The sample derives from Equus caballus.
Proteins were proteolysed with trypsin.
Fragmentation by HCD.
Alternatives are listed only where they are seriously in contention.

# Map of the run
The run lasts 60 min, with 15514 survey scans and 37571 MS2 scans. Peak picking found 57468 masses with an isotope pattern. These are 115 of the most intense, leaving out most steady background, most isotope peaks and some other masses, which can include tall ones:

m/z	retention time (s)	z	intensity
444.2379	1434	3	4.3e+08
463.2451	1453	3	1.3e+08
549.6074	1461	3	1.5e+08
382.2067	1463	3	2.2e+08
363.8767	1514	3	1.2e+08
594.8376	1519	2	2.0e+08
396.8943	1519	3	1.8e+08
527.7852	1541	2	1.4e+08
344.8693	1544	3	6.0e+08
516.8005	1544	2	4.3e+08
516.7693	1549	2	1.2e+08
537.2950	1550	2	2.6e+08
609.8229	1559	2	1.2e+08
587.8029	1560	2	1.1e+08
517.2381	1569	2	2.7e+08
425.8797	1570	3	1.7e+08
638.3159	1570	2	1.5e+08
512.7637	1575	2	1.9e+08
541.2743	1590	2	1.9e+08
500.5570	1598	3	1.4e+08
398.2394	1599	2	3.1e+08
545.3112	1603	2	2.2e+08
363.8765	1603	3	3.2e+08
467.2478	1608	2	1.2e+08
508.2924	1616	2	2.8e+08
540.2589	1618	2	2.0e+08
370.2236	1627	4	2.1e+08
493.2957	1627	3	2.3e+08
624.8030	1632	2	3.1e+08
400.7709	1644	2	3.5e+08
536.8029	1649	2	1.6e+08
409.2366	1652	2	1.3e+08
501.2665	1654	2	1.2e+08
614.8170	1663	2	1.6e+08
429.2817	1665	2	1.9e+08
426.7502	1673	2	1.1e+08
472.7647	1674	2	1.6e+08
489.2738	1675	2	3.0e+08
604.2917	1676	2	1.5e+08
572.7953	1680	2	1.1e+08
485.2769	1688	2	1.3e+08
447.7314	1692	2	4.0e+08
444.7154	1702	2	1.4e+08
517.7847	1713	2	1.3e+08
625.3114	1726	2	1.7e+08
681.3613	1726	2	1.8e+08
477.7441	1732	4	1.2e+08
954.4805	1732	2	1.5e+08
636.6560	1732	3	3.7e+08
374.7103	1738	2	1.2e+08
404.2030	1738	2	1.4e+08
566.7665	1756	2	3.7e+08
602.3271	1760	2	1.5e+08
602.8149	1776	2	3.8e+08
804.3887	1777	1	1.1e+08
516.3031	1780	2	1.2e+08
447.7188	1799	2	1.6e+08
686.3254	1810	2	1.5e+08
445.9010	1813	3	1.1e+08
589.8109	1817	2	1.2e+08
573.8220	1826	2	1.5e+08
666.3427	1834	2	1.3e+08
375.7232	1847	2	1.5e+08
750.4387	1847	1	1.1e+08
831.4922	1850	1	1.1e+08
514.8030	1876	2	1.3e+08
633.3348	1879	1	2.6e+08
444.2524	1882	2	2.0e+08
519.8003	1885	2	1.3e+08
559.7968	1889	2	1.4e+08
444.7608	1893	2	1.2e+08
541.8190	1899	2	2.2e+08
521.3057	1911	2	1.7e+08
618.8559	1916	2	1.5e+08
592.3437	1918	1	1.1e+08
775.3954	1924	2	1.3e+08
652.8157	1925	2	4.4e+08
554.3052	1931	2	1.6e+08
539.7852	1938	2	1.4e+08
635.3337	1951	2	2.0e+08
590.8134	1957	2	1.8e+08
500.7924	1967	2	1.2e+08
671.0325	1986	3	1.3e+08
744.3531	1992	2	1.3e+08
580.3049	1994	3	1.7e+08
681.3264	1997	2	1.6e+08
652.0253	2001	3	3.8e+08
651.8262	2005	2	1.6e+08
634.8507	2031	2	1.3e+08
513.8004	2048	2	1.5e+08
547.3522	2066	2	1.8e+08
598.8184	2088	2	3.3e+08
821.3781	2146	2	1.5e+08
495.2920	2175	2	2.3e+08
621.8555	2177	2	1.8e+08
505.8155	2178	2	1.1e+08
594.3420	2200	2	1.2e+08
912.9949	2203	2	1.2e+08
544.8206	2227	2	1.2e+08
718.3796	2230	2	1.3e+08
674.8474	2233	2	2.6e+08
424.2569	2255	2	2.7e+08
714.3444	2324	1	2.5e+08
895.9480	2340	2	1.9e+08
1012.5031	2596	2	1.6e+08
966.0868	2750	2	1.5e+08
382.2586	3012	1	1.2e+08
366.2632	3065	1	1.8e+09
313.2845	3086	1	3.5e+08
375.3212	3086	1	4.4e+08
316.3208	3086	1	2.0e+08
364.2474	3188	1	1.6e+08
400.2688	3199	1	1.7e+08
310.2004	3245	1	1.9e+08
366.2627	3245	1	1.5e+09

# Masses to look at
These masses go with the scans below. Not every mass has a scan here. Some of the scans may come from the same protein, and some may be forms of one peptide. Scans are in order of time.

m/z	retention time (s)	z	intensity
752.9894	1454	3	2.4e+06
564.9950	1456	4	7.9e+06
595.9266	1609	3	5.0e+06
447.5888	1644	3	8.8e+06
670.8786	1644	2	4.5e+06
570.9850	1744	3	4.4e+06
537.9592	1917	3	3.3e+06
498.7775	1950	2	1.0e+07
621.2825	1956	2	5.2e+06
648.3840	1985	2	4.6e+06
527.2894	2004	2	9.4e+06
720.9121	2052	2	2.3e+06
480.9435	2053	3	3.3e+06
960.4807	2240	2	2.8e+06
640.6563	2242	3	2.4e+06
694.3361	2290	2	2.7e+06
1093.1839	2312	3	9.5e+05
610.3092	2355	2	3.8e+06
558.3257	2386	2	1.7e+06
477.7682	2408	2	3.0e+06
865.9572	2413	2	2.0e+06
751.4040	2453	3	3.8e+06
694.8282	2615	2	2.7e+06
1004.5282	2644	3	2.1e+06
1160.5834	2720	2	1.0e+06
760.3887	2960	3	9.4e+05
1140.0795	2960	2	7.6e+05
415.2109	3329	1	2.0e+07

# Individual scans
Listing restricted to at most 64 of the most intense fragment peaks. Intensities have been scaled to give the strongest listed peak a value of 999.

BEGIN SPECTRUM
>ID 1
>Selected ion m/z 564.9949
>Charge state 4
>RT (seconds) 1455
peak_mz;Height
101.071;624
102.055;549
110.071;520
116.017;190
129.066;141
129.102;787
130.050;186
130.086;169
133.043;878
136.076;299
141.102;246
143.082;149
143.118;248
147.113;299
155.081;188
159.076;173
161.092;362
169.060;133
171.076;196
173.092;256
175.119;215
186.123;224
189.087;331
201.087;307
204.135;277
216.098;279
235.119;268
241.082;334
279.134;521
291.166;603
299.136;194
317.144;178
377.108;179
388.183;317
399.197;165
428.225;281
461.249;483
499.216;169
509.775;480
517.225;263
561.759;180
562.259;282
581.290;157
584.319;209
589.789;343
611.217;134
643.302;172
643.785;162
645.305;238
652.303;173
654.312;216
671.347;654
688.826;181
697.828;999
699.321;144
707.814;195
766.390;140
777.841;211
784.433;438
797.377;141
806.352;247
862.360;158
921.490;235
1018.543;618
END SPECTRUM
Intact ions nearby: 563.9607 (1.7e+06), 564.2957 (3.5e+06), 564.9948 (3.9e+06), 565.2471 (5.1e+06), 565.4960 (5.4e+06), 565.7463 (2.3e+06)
Sequence: TSQAEEGC(cam)SEC(cam)PHLSGVHSGK
Conf.: high, 99%
Ion assignments: {"y13²⁺": 697.828, "immonium C(cam)": 133.043, "y1-H2O": 129.102, "y7": 671.347, "immonium Q": 101.071, "y10": 1018.543, "y3": 291.166, "immonium E": 102.055, "immonium H": 110.071, "y9²⁺": 461.249, "y10²⁺": 509.775, "y8": 784.433, "a2": 161.092, "y11²⁺": 589.789, "b2": 189.087, "b4": 388.183, "int(AE)": 201.087, "y1": 147.113, "y4": 428.225, "int(SQ)": 216.098, "y2": 204.135, "int(PH)": 235.119, "b5": 517.225, "int(AE-CO)": 173.092, "y15²⁺": 806.352, "y12-H2O²⁺": 645.305, "y9": 921.490, "y2-H2O": 186.123, "y12²⁺": 654.312, "y14²⁺": 777.841, "y6": 584.319, "b2-H2O": 171.076, "b3-H2O": 299.136, "y13-H2O²⁺": 688.826, "b3": 317.144, "y1-NH3": 130.086, "b5-H2O": 499.216, "y16-NH3²⁺": 862.360}

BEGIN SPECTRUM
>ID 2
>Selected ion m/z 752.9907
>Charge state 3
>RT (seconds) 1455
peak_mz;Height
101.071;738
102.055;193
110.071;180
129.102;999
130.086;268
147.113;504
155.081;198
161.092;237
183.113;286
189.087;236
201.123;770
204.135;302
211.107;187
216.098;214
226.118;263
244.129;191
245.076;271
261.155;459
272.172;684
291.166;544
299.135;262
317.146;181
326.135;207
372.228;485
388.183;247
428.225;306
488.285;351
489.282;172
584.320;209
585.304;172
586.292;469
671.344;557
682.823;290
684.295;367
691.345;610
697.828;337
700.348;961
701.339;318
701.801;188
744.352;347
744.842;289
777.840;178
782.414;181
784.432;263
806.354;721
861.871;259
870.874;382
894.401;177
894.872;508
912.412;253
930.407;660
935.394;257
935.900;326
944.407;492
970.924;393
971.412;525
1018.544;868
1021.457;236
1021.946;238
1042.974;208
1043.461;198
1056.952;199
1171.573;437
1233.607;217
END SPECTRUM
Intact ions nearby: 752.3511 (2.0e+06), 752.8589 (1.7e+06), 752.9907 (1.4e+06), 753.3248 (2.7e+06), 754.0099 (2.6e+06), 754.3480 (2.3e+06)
The same neutral mass as scan 1, in a different charge state and at about the same time. Shared peaks include that scan's y4, y6, y7, y8, y10, y13²⁺, y14²⁺ and y15²⁺.
Sequence: TSQAEEGC(cam)SEC(cam)PHLSGVHSGK
Conf.: high, 99%
Ion assignments: {"y1-H2O": 129.102, "y10": 1018.544, "immonium Q": 101.071, "y15²⁺": 806.354, "y7": 671.344, "y3": 291.166, "y1": 147.113, "y18²⁺": 970.924, "y16²⁺": 870.874, "y13²⁺": 697.828, "y17²⁺ 13C": 935.900, "y4": 428.225, "y2": 204.135, "y1-NH3": 130.086, "int(SGV-H2O)": 226.118, "y8": 784.432, "b3-H2O": 299.135, "y16-H2O²⁺": 861.871, "y17²⁺": 935.394, "b4": 388.183, "a2": 161.092, "b2": 189.087, "y6": 584.320, "immonium E": 102.055, "int(SGV)": 244.129, "b3": 317.146, "immonium H": 110.071, "y14²⁺": 777.840}

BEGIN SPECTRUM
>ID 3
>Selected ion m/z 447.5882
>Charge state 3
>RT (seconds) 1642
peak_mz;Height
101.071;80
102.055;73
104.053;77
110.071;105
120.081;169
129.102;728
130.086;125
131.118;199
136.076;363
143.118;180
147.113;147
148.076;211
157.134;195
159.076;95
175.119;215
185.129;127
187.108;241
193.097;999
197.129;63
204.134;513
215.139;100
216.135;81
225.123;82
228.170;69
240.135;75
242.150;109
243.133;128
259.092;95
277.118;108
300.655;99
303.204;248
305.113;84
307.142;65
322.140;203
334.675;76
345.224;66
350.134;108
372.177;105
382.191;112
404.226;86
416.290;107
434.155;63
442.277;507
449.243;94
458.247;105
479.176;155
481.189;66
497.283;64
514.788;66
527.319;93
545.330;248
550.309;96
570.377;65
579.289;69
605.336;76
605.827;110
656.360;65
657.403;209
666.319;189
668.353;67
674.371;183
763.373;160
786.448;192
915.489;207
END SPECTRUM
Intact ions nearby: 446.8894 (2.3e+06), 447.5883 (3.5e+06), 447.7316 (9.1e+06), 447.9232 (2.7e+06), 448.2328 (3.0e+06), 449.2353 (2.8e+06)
Sequence: LQALEESKPGLR
Conf.: high, 99%
Ion assignments: {"y4": 442.277, "y1": 175.119, "y6": 657.403, "y8": 915.489, "y7": 786.448, "y11-NH3²⁺": 605.827, "b2": 242.150, "int(LEE)": 372.177, "y8²⁺": 458.247, "y10²⁺": 550.309, "y8-H2O²⁺": 449.243, "b2-NH3": 225.123, "immonium Q": 101.071, "y11-H2O²⁺": 605.336, "immonium E": 102.055, "y9²⁺": 514.788, "y3": 345.224, "y5": 570.377}

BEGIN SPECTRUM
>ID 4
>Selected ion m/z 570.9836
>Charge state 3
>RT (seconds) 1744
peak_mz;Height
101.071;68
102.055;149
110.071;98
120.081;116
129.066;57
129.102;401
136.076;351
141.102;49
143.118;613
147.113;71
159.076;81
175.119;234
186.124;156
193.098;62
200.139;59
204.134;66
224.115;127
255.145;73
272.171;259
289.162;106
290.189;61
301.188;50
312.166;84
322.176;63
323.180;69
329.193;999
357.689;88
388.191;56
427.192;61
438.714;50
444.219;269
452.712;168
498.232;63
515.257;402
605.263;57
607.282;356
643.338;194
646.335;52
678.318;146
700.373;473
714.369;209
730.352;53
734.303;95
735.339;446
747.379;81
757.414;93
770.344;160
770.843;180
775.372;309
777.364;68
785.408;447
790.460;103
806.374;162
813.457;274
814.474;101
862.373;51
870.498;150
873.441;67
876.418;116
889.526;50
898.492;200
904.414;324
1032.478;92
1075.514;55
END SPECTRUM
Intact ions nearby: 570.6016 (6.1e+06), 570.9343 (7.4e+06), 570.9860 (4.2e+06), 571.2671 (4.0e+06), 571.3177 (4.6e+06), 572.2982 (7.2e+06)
Sequence: RLC(cam)AAAAAILGKPENR
Conf.: high, 99%
Ion assignments: {"y6": 700.373, "b8": 785.408, "y4": 515.257, "y7": 813.457, "y1": 175.119, "b7": 714.369, "b9": 898.492, "b6": 643.338, "a9": 870.498, "immonium E": 102.055, "y2": 289.162, "a8": 757.414, "b7²⁺": 357.689, "y4-NH3": 498.232}

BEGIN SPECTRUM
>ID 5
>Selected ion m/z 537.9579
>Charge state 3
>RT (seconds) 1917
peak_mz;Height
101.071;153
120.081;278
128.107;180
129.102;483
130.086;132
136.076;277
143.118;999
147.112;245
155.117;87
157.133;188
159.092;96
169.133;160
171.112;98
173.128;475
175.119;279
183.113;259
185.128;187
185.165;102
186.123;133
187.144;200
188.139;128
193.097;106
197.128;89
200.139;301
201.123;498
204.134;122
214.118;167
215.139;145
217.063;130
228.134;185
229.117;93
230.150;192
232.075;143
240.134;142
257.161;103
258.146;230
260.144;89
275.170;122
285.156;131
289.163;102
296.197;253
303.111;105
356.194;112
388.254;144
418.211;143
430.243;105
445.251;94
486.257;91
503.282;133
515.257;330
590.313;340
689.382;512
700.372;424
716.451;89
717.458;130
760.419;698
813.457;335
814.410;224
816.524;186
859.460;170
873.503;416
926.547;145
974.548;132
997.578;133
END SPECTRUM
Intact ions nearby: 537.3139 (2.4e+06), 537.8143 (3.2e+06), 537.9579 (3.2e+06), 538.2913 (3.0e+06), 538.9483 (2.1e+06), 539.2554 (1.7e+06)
Compared with scan 4, this peptide measures about 99.08 Da lighter. The peaks in common include that scan's y1, y2, y4, y6 and y7.
Sequence: (cam)-LC(cam)AAAAAILGKPENR
Conf.: fairly high, 90%
Ion assignments: {"a1": 143.118, "y6": 700.372, "y7": 813.457, "y4": 515.257, "y1": 175.119, "int(AAA)": 214.118, "y8": 926.547, "y9": 997.578, "int(AAAA)": 285.156, "int(C(cam)AA)": 303.111, "y2": 289.163, "b1": 171.112}

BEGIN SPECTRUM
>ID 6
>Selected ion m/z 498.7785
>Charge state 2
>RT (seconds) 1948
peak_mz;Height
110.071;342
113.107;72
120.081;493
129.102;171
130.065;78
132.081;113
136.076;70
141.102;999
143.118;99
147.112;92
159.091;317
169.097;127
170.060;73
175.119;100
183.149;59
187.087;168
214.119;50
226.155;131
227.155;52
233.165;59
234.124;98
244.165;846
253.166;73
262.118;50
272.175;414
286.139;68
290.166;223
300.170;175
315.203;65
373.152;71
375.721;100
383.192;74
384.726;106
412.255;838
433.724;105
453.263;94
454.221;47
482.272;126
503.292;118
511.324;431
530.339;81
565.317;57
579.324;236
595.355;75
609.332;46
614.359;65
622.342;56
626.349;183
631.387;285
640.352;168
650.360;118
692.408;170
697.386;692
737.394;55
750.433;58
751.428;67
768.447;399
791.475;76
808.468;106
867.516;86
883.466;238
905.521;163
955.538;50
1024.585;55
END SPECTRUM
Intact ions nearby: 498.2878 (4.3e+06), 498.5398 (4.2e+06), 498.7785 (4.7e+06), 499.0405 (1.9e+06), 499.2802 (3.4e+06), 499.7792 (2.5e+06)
Sequence: IWADVPAPK
Conf.: high, 99%
Ion assignments: {"y2": 244.165, "y4": 412.255, "y7": 697.386, "y5": 511.324, "a2": 272.175, "immonium W": 159.091, "y8": 883.466, "y6": 626.349, "b2": 300.170, "y1-H2O": 129.102, "y2-H2O": 226.155, "y8-NH3²⁺": 433.724, "y1": 147.112, "int(ADVP)": 383.192, "int(WAD)": 373.152, "int(ADV)": 286.139, "y3": 315.203}
Looks chimeric with: APIRPDIVNFVHTNLRK (4+, m/z 498.29): b2 169.097, y4 530.339, y5 631.387, b6 650.360, y6 768.447, y7 867.516

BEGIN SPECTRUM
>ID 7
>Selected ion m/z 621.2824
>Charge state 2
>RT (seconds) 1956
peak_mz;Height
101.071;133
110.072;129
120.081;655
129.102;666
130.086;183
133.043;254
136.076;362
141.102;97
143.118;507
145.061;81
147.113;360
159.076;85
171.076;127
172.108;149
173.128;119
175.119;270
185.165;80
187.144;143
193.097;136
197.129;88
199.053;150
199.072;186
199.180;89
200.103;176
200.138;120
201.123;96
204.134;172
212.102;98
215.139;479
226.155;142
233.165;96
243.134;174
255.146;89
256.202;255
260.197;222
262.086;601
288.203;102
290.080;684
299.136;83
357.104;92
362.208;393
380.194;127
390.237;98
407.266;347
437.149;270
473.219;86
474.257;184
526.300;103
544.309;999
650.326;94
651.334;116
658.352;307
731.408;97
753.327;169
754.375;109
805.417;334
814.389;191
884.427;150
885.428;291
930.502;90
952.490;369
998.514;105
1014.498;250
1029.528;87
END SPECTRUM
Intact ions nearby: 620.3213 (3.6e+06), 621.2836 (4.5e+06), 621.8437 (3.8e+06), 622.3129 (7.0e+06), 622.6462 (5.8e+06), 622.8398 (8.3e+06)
Sequence: C(cam)EFFNPGGSVK
Conf.: high, 99%
Ion assignments: {"y6": 544.309, "b2": 290.080, "y1-H2O": 129.102, "immonium F": 120.081, "a2": 262.086, "y9": 952.490, "y1": 147.113, "y8": 805.417, "y7": 658.352, "b3": 437.149, "a1": 133.043, "y1-NH3": 130.086, "y6-H2O": 526.300, "int(PGG)": 212.102, "y4": 390.237, "int(PGGS)": 299.136}

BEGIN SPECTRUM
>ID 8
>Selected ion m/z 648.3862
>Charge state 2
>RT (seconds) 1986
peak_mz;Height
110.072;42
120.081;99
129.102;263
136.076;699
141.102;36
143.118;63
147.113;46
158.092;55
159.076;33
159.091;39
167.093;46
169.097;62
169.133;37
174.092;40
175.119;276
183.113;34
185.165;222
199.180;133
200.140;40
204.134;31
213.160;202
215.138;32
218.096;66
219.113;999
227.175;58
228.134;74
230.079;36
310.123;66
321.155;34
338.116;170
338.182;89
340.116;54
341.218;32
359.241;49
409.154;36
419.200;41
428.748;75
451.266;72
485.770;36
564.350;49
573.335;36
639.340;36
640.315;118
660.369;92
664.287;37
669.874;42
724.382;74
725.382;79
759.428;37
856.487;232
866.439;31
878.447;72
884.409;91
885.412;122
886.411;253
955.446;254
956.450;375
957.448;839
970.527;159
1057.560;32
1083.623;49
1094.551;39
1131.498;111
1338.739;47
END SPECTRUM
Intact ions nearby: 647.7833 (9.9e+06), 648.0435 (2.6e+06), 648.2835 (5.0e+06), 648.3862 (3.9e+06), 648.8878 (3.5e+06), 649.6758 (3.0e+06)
Sequence: VILNPVNTNLAK
Conf.: fairly high, 90%
Ion assignments: {"y1-H2O": 129.102, "y8": 856.487, "a2": 185.165, "b2": 213.160, "y9": 970.527, "y6": 660.369, "y8²⁺": 428.748, "y10": 1083.623, "y1": 147.113, "y2-H2O": 200.140, "y7": 759.428, "y9²⁺": 485.770}

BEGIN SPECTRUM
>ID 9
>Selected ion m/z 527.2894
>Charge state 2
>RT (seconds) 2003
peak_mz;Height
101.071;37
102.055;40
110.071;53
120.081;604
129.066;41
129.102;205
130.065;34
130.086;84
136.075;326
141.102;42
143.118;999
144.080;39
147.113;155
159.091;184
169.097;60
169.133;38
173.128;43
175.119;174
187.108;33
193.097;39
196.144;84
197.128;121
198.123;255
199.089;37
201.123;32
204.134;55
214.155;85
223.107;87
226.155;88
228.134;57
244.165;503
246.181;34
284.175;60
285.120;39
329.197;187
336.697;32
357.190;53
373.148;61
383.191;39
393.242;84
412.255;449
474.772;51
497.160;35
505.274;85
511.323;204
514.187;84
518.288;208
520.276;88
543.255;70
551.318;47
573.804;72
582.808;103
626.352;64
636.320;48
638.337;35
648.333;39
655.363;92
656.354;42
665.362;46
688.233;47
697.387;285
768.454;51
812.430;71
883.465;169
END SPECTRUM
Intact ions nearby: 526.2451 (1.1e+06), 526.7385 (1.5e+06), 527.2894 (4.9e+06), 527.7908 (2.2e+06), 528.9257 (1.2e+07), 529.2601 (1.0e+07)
Against scan 6, the neutral mass is about 57.02 Da heavier. Shared peaks include that scan's y1, y2, y4, y5, y6, y7 and y8. Moved by the same mass: scan 6's b2 to 357.190.
Sequence: (cam)-IWADVPAPK
Conf.: fairly high, 90%
Ion assignments: {"a1": 143.118, "y2": 244.165, "y4": 412.255, "y7": 697.387, "precursor-H2O²⁺": 518.288, "y1-H2O": 129.102, "y5": 511.323, "a2": 329.197, "immonium W": 159.091, "y8": 883.465, "y1": 147.113, "int(VP)": 197.128, "y2-H2O": 226.155, "y1-NH3": 130.086, "b4": 543.255, "y6": 626.352, "int(WAD)": 373.148, "int(PA)": 169.097, "b2": 357.190, "int(PA-CO)": 141.102, "int(ADVP)": 383.191, "int(VP-CO)": 169.133}

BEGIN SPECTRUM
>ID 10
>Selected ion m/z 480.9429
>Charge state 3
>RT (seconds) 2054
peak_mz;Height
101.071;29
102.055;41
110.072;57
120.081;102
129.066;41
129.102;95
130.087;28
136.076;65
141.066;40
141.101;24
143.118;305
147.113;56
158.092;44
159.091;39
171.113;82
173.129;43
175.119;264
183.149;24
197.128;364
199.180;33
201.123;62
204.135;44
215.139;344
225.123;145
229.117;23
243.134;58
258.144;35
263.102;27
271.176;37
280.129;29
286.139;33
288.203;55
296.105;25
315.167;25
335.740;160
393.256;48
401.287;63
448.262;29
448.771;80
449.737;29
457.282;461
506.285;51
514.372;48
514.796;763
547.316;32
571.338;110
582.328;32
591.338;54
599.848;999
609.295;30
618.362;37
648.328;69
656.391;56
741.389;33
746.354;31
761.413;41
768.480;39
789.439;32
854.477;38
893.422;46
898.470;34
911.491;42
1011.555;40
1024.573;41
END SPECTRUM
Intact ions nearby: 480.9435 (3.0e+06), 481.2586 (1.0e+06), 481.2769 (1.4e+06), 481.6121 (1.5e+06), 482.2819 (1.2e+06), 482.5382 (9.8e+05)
Sequence: ELGLDQDRIIIR
Conf.: high, 99%
Ion assignments: {"y10²⁺": 599.848, "y8²⁺": 514.796, "y7²⁺": 457.282, "a2": 215.139, "int(LG-CO)": 143.118, "y1": 175.119, "y5²⁺": 335.740, "b2-H2O": 225.123, "y9²⁺": 571.338, "int(LG)": 171.113, "y7-NH3²⁺": 448.771, "y3": 401.287, "int(LD-CO)": 201.123, "b2": 243.134, "y11²⁺": 656.391, "y2": 288.203, "y10-NH3²⁺": 591.338, "y8-NH3²⁺": 506.285, "y6²⁺": 393.256, "y4": 514.372, "y1-NH3": 158.092, "a1": 102.055, "y8-NH3": 1011.555, "y2-NH3": 271.176, "int(GLD)": 286.139, "immonium Q": 101.071, "int(LD)": 229.117}

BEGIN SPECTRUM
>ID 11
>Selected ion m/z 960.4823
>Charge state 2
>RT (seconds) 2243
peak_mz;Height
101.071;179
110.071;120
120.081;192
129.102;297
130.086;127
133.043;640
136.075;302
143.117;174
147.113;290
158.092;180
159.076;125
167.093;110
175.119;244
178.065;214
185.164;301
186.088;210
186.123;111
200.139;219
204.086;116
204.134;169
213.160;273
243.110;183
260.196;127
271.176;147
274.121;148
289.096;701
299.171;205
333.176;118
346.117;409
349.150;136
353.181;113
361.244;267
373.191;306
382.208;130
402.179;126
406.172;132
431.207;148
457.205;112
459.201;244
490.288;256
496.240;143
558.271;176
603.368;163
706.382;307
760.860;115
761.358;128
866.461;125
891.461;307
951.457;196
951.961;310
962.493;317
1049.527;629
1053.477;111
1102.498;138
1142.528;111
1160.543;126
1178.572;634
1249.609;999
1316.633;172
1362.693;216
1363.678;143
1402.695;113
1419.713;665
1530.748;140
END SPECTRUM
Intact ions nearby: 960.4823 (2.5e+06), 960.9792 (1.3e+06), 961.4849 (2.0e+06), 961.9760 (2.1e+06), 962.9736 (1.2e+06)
Sequence: VLC(cam)QGLAESAC(cam)QLETLK
Conf.: high, 99%
Ion assignments: {"y11": 1249.609, "int(C(cam)Q)": 289.096, "y13": 1419.713, "immonium C(cam)": 133.043, "y10": 1178.572, "y9": 1049.527, "int(C(cam)QG)": 346.117, "y8": 962.493, "precursor-NH3²⁺": 951.961, "y7": 891.461, "b3": 373.191, "a2": 185.164, "y1-H2O": 129.102, "y1": 147.113, "b2": 213.160, "y3": 361.244, "y4": 490.288, "int(LC(cam)QG)": 459.201, "y12": 1362.693, "int(QG)": 186.088, "int(QGL)": 299.171, "int(QG-CO)": 158.092, "immonium Q": 101.071, "b5": 558.271, "y5": 603.368, "int(LC(cam))": 274.121, "y14-NH3": 1530.748, "y2": 260.196, "y1-NH3": 130.086, "int(LC(cam)Q)": 402.179, "int(SA)": 159.076, "y13-NH3": 1402.695}

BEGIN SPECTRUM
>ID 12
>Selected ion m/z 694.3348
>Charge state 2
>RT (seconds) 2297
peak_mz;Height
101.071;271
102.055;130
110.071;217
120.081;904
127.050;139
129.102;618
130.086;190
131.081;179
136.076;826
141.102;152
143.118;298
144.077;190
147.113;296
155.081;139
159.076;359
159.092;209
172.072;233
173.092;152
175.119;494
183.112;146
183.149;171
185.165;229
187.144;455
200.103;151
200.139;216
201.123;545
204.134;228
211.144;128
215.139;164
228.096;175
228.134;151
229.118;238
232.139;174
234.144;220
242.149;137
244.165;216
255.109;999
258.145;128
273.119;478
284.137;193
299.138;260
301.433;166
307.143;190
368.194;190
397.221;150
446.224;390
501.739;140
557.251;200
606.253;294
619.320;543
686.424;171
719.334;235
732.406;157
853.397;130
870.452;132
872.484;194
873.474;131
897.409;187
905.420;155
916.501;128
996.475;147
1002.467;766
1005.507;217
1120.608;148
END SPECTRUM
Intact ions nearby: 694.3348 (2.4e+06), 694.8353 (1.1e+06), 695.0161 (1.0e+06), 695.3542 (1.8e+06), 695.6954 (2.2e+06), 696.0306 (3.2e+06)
Sequence: NGTLPWLC(cam)PDSK
Conf.: high, 99%
Ion assignments: {"b3-H2O": 255.109, "y8": 1002.467, "y1-H2O": 129.102, "b3": 273.119, "y4": 446.224, "y1": 147.113, "y5": 606.253, "y6": 719.334, "b2": 172.072, "y2": 234.144, "immonium W": 159.092, "int(PWLC(cam))": 557.251, "y1-NH3": 130.086, "a2": 144.077, "b4-H2O": 368.194, "y7": 905.420, "int(LPW)": 397.221, "y8²⁺": 501.739}

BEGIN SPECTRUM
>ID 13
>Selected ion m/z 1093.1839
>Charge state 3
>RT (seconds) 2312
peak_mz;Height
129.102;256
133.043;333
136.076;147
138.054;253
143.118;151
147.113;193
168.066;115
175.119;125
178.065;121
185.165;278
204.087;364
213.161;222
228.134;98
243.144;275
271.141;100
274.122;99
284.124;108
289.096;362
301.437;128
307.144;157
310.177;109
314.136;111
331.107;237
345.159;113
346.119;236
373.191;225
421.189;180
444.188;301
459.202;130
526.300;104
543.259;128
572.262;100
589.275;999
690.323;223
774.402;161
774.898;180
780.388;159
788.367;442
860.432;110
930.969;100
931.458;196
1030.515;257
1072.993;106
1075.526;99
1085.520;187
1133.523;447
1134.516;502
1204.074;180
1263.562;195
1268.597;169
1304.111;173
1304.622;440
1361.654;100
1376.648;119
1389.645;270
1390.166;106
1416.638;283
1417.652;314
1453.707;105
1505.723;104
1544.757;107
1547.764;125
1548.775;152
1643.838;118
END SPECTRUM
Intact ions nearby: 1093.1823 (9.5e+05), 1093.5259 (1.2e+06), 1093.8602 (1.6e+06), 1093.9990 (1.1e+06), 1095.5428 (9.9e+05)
Compared with scan 11, this peptide measures about 1357.58 Da heavier. Shared peaks include that scan's b2, b3 and y1.
Sequence: VLC(cam)QGLAESAC(cam)QLETLKLENC(cam)GLTPANC(cam)K
Conf.: fairly high, 90%
Ion assignments: {"y5": 589.275, "y10": 1134.516, "y23²⁺ 13C": 1304.622, "immonium C(cam)": 133.043, "a2": 185.165, "y1-H2O": 129.102, "int(C(cam)QG)": 346.119, "b3": 373.191, "y6": 690.323, "b2": 213.161, "y11": 1263.562, "y1": 147.113, "y21²⁺": 1204.074, "y3": 421.189, "y23²⁺": 1304.111, "y22²⁺": 1268.597, "y2": 307.144, "int(LC(cam)QG)": 459.202, "y12": 1376.648, "y8": 860.432}

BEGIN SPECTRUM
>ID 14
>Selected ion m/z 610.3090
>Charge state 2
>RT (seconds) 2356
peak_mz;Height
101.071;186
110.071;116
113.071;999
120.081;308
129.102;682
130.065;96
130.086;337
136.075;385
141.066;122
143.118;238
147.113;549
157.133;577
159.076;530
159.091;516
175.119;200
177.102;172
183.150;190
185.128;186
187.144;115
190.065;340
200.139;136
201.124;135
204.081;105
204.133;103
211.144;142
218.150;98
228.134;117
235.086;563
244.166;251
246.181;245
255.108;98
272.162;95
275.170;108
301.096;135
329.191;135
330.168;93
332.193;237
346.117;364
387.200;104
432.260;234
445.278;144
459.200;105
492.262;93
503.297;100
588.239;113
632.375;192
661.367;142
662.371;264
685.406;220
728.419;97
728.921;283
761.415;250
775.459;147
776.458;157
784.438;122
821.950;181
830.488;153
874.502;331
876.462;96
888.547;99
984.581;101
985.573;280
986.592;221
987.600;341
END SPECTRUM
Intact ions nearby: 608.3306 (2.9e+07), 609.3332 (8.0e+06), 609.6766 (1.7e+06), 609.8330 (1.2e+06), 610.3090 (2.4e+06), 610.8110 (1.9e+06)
Sequence: (cam)-C(cam)QLESLWVK
Conf.: medium, 75%
Other contenders: anything else - very low, 25%
Ion assignments: {"y1-H2O": 129.102, "y1": 147.113, "immonium W": 159.091, "b2": 346.117, "a1": 190.065, "y1-NH3": 130.086, "y7": 874.502, "y6": 761.415, "y2": 246.181, "y3": 432.260, "y5": 632.375, "immonium Q": 101.071, "b4": 588.239, "b3": 459.200, "int(SLW)": 387.200, "int(LES)": 330.168}

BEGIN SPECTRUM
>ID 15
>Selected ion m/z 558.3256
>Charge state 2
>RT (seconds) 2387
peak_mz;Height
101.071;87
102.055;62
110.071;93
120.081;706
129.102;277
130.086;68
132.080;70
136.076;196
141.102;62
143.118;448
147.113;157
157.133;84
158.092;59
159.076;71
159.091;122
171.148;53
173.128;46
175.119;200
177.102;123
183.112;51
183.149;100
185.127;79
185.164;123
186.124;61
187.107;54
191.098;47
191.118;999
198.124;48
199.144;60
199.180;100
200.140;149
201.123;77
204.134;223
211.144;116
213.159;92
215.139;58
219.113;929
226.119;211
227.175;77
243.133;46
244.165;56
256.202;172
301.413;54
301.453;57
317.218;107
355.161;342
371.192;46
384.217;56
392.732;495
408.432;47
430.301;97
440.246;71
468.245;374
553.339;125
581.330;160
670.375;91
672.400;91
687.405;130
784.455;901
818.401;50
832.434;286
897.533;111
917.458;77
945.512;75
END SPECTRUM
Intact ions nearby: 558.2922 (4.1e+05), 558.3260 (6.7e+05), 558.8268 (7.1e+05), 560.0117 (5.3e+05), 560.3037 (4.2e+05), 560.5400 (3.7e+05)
Sequence: AFLPQELLGK
Conf.: high, 99%
Ion assignments: {"a2": 191.118, "b2": 219.113, "y7": 784.455, "immonium F": 120.081, "y7²⁺": 392.732, "int(LPQE)": 468.245, "int(PQE)": 355.161, "y1-H2O": 129.102, "y2": 204.134, "int(PQ)": 226.119, "int(PQELL)": 581.330, "y1": 147.113, "y6": 687.405, "int(LP)": 211.144, "y8": 897.533, "y3": 317.218, "int(LL-CO)": 199.180, "int(LP-CO)": 183.149, "y4": 430.301, "y6-NH3": 670.375, "immonium Q": 101.071, "int(LL)": 227.175, "y1-NH3": 130.086, "immonium E": 102.055, "y2-H2O": 186.124, "int(EL-CO)": 215.139, "y7-NH3²⁺": 384.217, "y2-NH3": 187.107, "int(PQ-CO)": 198.124, "int(QEL)": 371.192, "int(EL)": 243.133}

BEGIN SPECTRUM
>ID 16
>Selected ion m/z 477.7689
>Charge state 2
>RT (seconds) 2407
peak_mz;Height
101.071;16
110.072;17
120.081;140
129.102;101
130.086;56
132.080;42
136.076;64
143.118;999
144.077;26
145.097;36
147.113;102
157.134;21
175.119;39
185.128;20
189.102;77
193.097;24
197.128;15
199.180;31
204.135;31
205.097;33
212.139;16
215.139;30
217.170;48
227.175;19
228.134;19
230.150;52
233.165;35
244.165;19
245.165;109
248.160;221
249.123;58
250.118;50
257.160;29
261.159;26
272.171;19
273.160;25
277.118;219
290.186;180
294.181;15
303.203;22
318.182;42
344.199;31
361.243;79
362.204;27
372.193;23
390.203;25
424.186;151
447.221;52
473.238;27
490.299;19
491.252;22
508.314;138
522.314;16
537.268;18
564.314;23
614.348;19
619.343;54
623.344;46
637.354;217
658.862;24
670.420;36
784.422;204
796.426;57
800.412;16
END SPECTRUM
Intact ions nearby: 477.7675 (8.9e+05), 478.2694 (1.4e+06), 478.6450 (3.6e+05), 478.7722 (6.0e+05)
Sequence: (cam)-LFEFLTK
Conf.: fairly high, 85%
Other contenders: anything else - very low, 15%
Ion assignments: {"a1": 143.118, "y2": 248.160, "int(FE)": 277.118, "y5": 637.354, "y6": 784.422, "a2": 290.186, "int(FEF)": 424.186, "immonium F": 120.081, "y4": 508.314, "y1": 147.113, "y1-H2O": 129.102, "y3": 361.243, "int(FE-CO)": 249.123, "y1-NH3": 130.086, "y5-H2O": 619.343, "b3": 447.221, "y2-H2O": 230.150, "b2": 318.182, "int(FL-CO)": 233.165, "int(FLT-H2O)": 344.199, "int(LT)": 215.139, "int(FLT)": 362.204, "int(FL)": 261.159, "int(EFL)": 390.203, "int(EFL-H2O)": 372.193, "int(EFLT)": 491.252, "y4-H2O": 490.299, "int(FEFL)": 537.268, "int(LT-H2O)": 197.128}

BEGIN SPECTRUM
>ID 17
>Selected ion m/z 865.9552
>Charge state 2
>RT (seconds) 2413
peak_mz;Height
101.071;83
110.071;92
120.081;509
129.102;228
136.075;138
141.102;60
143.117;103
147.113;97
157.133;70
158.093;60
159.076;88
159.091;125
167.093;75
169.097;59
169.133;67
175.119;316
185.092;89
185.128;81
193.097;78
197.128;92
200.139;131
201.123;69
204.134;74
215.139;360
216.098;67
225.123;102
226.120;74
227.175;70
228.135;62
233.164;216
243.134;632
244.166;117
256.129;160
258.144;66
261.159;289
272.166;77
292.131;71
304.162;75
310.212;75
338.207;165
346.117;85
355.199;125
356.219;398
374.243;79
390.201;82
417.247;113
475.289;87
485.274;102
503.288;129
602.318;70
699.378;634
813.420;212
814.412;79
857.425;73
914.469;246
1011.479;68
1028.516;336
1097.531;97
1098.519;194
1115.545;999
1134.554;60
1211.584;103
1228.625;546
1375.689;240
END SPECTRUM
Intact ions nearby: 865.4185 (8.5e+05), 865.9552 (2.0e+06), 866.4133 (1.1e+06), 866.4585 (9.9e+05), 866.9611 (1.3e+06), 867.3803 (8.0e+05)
Sequence: ELLFLSNTNPGQLER
Conf.: high, 99%
Ion assignments: {"y10": 1115.545, "y6": 699.378, "b2": 243.134, "y11": 1228.625, "immonium F": 120.081, "b3": 356.219, "a2": 215.139, "y9": 1028.516, "y1": 175.119, "int(LF)": 261.159, "y8": 914.469, "y12": 1375.689, "int(LF-CO)": 233.164, "y7": 813.420, "y10-NH3": 1098.519, "b3-H2O": 338.207, "b4": 503.288, "y3": 417.247, "b2-H2O": 225.123, "b4-H2O": 485.274, "y10-H2O": 1097.531, "a4": 475.289, "immonium Q": 101.071, "int(LLF)": 374.243, "y2": 304.162, "int(LL)": 227.175, "y5": 602.318, "int(LS)": 201.123, "y9-NH3": 1011.479, "int(NT)": 216.098, "y1-NH3": 158.093}

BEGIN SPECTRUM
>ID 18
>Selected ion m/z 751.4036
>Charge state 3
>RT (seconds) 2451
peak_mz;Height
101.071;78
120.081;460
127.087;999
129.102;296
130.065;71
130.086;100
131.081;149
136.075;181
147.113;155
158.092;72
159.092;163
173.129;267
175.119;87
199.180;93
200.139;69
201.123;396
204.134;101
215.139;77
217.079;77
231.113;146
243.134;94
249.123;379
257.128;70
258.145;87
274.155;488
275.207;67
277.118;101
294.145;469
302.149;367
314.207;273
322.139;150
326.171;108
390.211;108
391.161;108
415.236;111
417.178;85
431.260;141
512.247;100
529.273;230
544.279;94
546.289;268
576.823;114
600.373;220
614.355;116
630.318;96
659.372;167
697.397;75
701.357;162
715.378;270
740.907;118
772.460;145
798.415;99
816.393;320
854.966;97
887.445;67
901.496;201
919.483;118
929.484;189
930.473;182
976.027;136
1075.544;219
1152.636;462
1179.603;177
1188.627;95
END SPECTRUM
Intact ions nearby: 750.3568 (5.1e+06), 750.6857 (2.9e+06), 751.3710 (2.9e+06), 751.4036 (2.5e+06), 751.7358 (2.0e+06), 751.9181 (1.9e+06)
Sequence: (cam)-PFLELDTNLPADRVPAGLEK
Conf.: very low, 30%
Other contenders: anything else - medium, 70%
Ion assignments: {"a1": 127.087, "a2": 274.155, "y11": 1152.636, "immonium F": 120.081, "b2": 302.149, "y1-H2O": 129.102, "b10-H2O": 1179.603, "y1": 147.113, "y18²⁺": 976.027, "y17²⁺": 919.483, "y14²⁺": 740.907, "y6": 614.355, "y11²⁺": 576.823, "b3": 415.236, "y1-NH3": 130.086, "y15²⁺": 798.415, "y16²⁺": 854.966, "b4": 544.279, "y2-H2O": 258.145}

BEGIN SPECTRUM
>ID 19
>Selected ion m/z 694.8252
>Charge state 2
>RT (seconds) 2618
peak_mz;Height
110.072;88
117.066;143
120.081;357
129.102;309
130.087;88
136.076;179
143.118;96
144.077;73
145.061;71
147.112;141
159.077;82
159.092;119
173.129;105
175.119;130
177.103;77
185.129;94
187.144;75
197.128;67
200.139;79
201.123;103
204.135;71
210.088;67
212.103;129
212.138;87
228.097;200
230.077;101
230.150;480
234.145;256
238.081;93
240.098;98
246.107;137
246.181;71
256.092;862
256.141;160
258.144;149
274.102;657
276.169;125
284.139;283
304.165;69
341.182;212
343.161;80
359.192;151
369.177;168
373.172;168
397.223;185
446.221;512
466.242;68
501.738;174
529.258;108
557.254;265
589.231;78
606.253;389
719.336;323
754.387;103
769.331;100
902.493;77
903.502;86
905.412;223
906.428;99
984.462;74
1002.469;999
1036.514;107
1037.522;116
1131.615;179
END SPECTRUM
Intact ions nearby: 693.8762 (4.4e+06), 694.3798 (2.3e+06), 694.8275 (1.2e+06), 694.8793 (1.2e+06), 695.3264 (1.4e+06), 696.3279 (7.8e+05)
Against scan 12, the neutral mass is about 0.98 Da heavier. Shared peaks include that scan's y1, y2, y4, y5, y6, y7, y8 and y8²⁺. Moved by the same mass: that scan's b3 to 274.102.
Sequence: N(deam)GTLPWLC(cam)PDSK
Conf.: high, 98%
Ion assignments: {"y8": 1002.469, "b3-H2O": 256.092, "b3": 274.102, "y4": 446.221, "y5": 606.253, "y6": 719.336, "y1-H2O": 129.102, "int(PW)": 284.139, "int(PWLC(cam))": 557.254, "y2": 234.145, "y7": 905.412, "int(LPW)": 397.223, "y8²⁺": 501.738, "b4-H2O": 369.177, "int(PW-CO)": 256.141, "y1": 147.112, "a3": 246.107, "immonium W": 159.092, "int(PWLC(cam)PD)": 769.331, "y1-NH3": 130.087, "int(GT)": 159.077, "y5-NH3": 589.231, "y8-H2O": 984.462, "a2": 145.061}

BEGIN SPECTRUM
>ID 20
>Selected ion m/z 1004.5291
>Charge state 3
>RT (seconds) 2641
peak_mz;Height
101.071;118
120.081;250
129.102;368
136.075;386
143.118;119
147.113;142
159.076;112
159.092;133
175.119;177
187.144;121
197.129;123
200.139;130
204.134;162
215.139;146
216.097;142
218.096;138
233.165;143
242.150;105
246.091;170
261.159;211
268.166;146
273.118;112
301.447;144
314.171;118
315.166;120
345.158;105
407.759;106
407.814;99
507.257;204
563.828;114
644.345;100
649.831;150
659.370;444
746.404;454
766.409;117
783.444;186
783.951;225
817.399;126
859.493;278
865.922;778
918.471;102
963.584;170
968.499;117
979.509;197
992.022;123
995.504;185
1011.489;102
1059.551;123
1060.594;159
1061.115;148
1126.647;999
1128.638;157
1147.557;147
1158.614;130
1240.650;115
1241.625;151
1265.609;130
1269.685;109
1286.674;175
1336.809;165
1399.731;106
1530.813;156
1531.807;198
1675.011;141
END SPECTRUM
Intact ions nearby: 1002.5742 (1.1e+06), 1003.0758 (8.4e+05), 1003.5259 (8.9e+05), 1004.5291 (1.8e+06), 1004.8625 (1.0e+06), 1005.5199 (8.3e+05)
Sequence: ELDLGSNKLGDVGIAELC(cam)PGLLSPSSQLK selected as M+1
Conf.: fairly high, 90%
Ion assignments: {"y11": 1126.647, "y7": 746.404, "y6": 659.370, "y1-H2O": 129.102, "y8": 859.493, "y12": 1286.674, "b12": 1241.625, "b13²⁺": 649.831, "int(PGL)": 268.166, "a2": 215.139, "y1": 147.113, "int(IAE)": 314.171, "immonium Q": 101.071, "y11²⁺": 563.828, "int(GIA)": 242.150, "b20-NH3²⁺": 1011.489}

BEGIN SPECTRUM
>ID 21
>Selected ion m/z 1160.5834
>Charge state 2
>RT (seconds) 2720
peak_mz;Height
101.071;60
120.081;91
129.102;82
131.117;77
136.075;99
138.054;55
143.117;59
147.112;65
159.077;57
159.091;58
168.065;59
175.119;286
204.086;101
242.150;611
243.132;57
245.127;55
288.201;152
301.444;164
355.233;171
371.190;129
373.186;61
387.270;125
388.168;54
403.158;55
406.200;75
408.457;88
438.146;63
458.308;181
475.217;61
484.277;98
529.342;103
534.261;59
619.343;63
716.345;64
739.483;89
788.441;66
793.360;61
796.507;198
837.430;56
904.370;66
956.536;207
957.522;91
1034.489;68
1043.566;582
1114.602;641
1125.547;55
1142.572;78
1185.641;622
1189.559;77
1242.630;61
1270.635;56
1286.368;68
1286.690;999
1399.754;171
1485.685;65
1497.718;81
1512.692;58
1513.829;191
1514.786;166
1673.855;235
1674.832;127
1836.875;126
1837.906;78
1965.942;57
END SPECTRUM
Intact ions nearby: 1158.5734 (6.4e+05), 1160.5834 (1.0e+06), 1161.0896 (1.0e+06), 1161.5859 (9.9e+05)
Sequence: LQLEYC(cam)NLTAASC(cam)GPLAAVLR
Conf.: fairly high, 90%
Ion assignments: {"y13": 1286.690, "y11": 1114.602, "y12": 1185.641, "b2": 242.150, "y10": 1043.566, "y1": 175.119, "y16": 1673.855, "y9": 956.536, "y8": 796.507, "y15": 1513.829, "y4": 458.308, "y14": 1399.754, "b3": 355.233, "y2": 288.201, "int(QLE)": 371.190, "y3": 387.270, "y5": 529.342, "immonium Y": 136.075, "b4": 484.277, "y7": 739.483, "b10-NH3": 1189.559, "int(LEY)": 406.200, "b8": 1034.489, "int(YC(cam)N)": 438.146, "immonium Q": 101.071, "int(LE)": 243.132, "y18": 1965.942, "int(AS)": 159.077, "y16²⁺": 837.430, "int(C(cam)NL)": 388.168}

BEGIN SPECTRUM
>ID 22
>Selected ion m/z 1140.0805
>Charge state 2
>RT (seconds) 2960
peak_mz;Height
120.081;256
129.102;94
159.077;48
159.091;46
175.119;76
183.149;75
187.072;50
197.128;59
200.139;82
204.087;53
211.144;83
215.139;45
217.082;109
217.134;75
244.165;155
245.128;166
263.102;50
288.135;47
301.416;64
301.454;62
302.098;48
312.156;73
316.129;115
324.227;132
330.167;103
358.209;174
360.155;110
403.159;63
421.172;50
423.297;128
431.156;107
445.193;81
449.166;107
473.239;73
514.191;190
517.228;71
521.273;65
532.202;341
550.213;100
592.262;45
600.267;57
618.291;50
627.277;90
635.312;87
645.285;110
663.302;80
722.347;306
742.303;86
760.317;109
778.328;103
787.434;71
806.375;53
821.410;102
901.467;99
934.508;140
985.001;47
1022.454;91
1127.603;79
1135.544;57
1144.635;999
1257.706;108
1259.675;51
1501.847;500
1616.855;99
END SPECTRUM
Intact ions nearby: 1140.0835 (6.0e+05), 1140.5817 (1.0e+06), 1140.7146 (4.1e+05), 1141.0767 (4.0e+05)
Sequence: EGFDTLDPFIPILVSNYNPK
Conf.: high, 99%
Ion assignments: {"y10": 1144.635, "y13": 1501.847, "b5-H2O": 532.202, "y6": 722.347, "immonium F": 120.081, "y3": 358.209, "int(PF)": 245.128, "y2": 244.165, "y8": 934.508, "int(IPI)": 324.227, "int(PILV)": 423.297, "b3-H2O": 316.129, "b6-H2O": 645.285, "int(DPF)": 360.155, "b7-H2O": 760.317, "int(DT)": 217.082, "y11": 1257.706, "b4-H2O": 431.156, "b4": 449.166, "b7": 778.328, "int(DTL)": 330.167, "y7": 821.410, "b5": 550.213, "y14": 1616.855, "y1-H2O": 129.102, "b9": 1022.454, "y5": 635.312, "int(IP)": 211.144, "int(DTLD)": 445.193, "b6": 663.302, "y10-NH3": 1127.603, "int(PF-CO)": 217.134, "int(IP-CO)": 183.149, "int(LDPF)": 473.239, "int(DTL-H2O)": 312.156, "y4": 521.273, "int(TL-H2O)": 197.128, "b10": 1135.544, "a4": 421.172, "y5-NH3": 618.291, "b2": 187.072, "int(FD)": 263.102, "a2": 159.077, "int(TL)": 215.139}

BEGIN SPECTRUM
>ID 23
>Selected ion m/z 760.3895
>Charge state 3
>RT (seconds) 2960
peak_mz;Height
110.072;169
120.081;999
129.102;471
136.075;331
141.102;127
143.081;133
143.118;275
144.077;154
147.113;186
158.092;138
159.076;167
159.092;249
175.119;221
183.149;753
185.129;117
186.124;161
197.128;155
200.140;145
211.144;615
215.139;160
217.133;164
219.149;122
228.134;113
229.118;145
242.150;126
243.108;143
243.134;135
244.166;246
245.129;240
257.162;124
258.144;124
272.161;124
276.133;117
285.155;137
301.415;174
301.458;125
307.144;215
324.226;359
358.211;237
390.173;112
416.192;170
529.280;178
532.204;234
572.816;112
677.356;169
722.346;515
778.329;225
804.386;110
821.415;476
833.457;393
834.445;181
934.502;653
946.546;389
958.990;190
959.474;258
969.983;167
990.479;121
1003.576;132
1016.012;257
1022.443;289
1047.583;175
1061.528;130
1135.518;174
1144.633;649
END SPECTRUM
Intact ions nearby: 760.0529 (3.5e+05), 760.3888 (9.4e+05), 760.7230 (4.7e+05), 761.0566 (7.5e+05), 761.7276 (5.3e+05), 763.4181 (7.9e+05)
Same neutral mass as scan 22, at another charge and at about the same time. The peaks in common include scan 22's b7, b9, y2, y3, y6, y7, y8 and y10.
Sequence: EGFDTLDPFIPILVSNYNPK
Conf.: high, 99%
Ion assignments: {"immonium F": 120.081, "y8": 934.502, "y10": 1144.633, "y6": 722.346, "y7": 821.415, "y1-H2O": 129.102, "int(IPI)": 324.226, "immonium Y": 136.075, "b9": 1022.443, "y2": 244.166, "y3": 358.211, "b5-H2O": 532.204, "b7": 778.329, "y1": 147.113, "y9": 1047.583, "b10": 1135.518, "a2": 159.076, "y10²⁺": 572.816, "y7-NH3": 804.386}

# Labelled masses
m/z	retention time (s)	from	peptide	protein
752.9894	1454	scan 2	TSQAEEGC(cam)SEC(cam)PHLSGVHSGK	Cystathionine beta-synthase (A0A9R8NCK6)
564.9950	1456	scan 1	TSQAEEGC(cam)SEC(cam)PHLSGVHSGK	Cystathionine beta-synthase (A0A9R8NCK6)
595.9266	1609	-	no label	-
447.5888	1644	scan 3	LQALEESKPGLR	RNH1
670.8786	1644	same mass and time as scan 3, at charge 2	LQALEESKPGLR	RNH1
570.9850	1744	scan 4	RLC(cam)AAAAAILGKPENR	DDT
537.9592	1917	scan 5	(cam)-LC(cam)AAAAAILGKPENR	DDT
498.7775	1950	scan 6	IWADVPAPK	ALDH7A1
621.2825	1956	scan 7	C(cam)EFFNPGGSVK	Cystathionine beta-synthase (A0A9R8NCK6)
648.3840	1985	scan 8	VILNPVNTNLAK	KIF13B
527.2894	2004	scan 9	(cam)-IWADVPAPK	ALDH7A1
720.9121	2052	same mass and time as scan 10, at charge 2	ELGLDQDRIIIR	DDT
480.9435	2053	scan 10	ELGLDQDRIIIR	DDT
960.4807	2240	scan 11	VLC(cam)QGLAESAC(cam)QLETLK	RNH1
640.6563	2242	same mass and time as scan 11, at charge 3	VLC(cam)QGLAESAC(cam)QLETLK	RNH1
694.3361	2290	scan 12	NGTLPWLC(cam)PDSK	MAT2A
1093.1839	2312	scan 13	VLC(cam)QGLAESAC(cam)QLETLKLENC(cam)GLTPANC(cam)K	RNH1
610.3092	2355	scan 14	(cam)-C(cam)QLESLWVK (uncertain)	RNH1, if the peptide is right
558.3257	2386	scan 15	AFLPQELLGK	DAP3
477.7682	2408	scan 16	(cam)-LFEFLTK	DDT
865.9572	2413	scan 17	ELLFLSNTNPGQLER	DAP3
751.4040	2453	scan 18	(cam)-PFLELDTNLPADRVPAGLEK (only a guess)	DDT, if the peptide is right
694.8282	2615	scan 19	N(deam)GTLPWLC(cam)PDSK	MAT2A
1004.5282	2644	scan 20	ELDLGSNKLGDVGIAELC(cam)PGLLSPSSQLK selected as M+1	RNH1
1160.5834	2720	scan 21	LQLEYC(cam)NLTAASC(cam)GPLAAVLR	RNH1
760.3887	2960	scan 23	EGFDTLDPFIPILVSNYNPK	DAP3
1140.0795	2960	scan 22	EGFDTLDPFIPILVSNYNPK	DAP3
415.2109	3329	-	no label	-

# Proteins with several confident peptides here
- Scans 1, 2 and 7: 2 peptides of Cystathionine beta-synthase (LOC100146156, A0A9R8NCK6). These scans cover residues 5-25 and 109-119 of its 724 residues.
- Scans 3, 11, 13, 20 and 21: 5 peptides of Ribonuclease inhibitor (RNH1, A0A3Q2GW51). These scans cover residues 369-389, 411-439, 453-481 and 669-680 of its 683 residues. Scan 14 may belong here too.
- Scans 4, 5, 10 and 16: 4 peptides of D-dopachrome decarboxylase (DDT, F6VPI8). These scans cover residues 22-37 and 81-99 of its 118 residues. Scan 18 may belong here too.
- Scans 15, 17, 22 and 23: 3 peptides of Small ribosomal subunit protein mS29 (DAP3, F6QI84). These scans cover residues 322-351 and 379-393 of its 398 residues.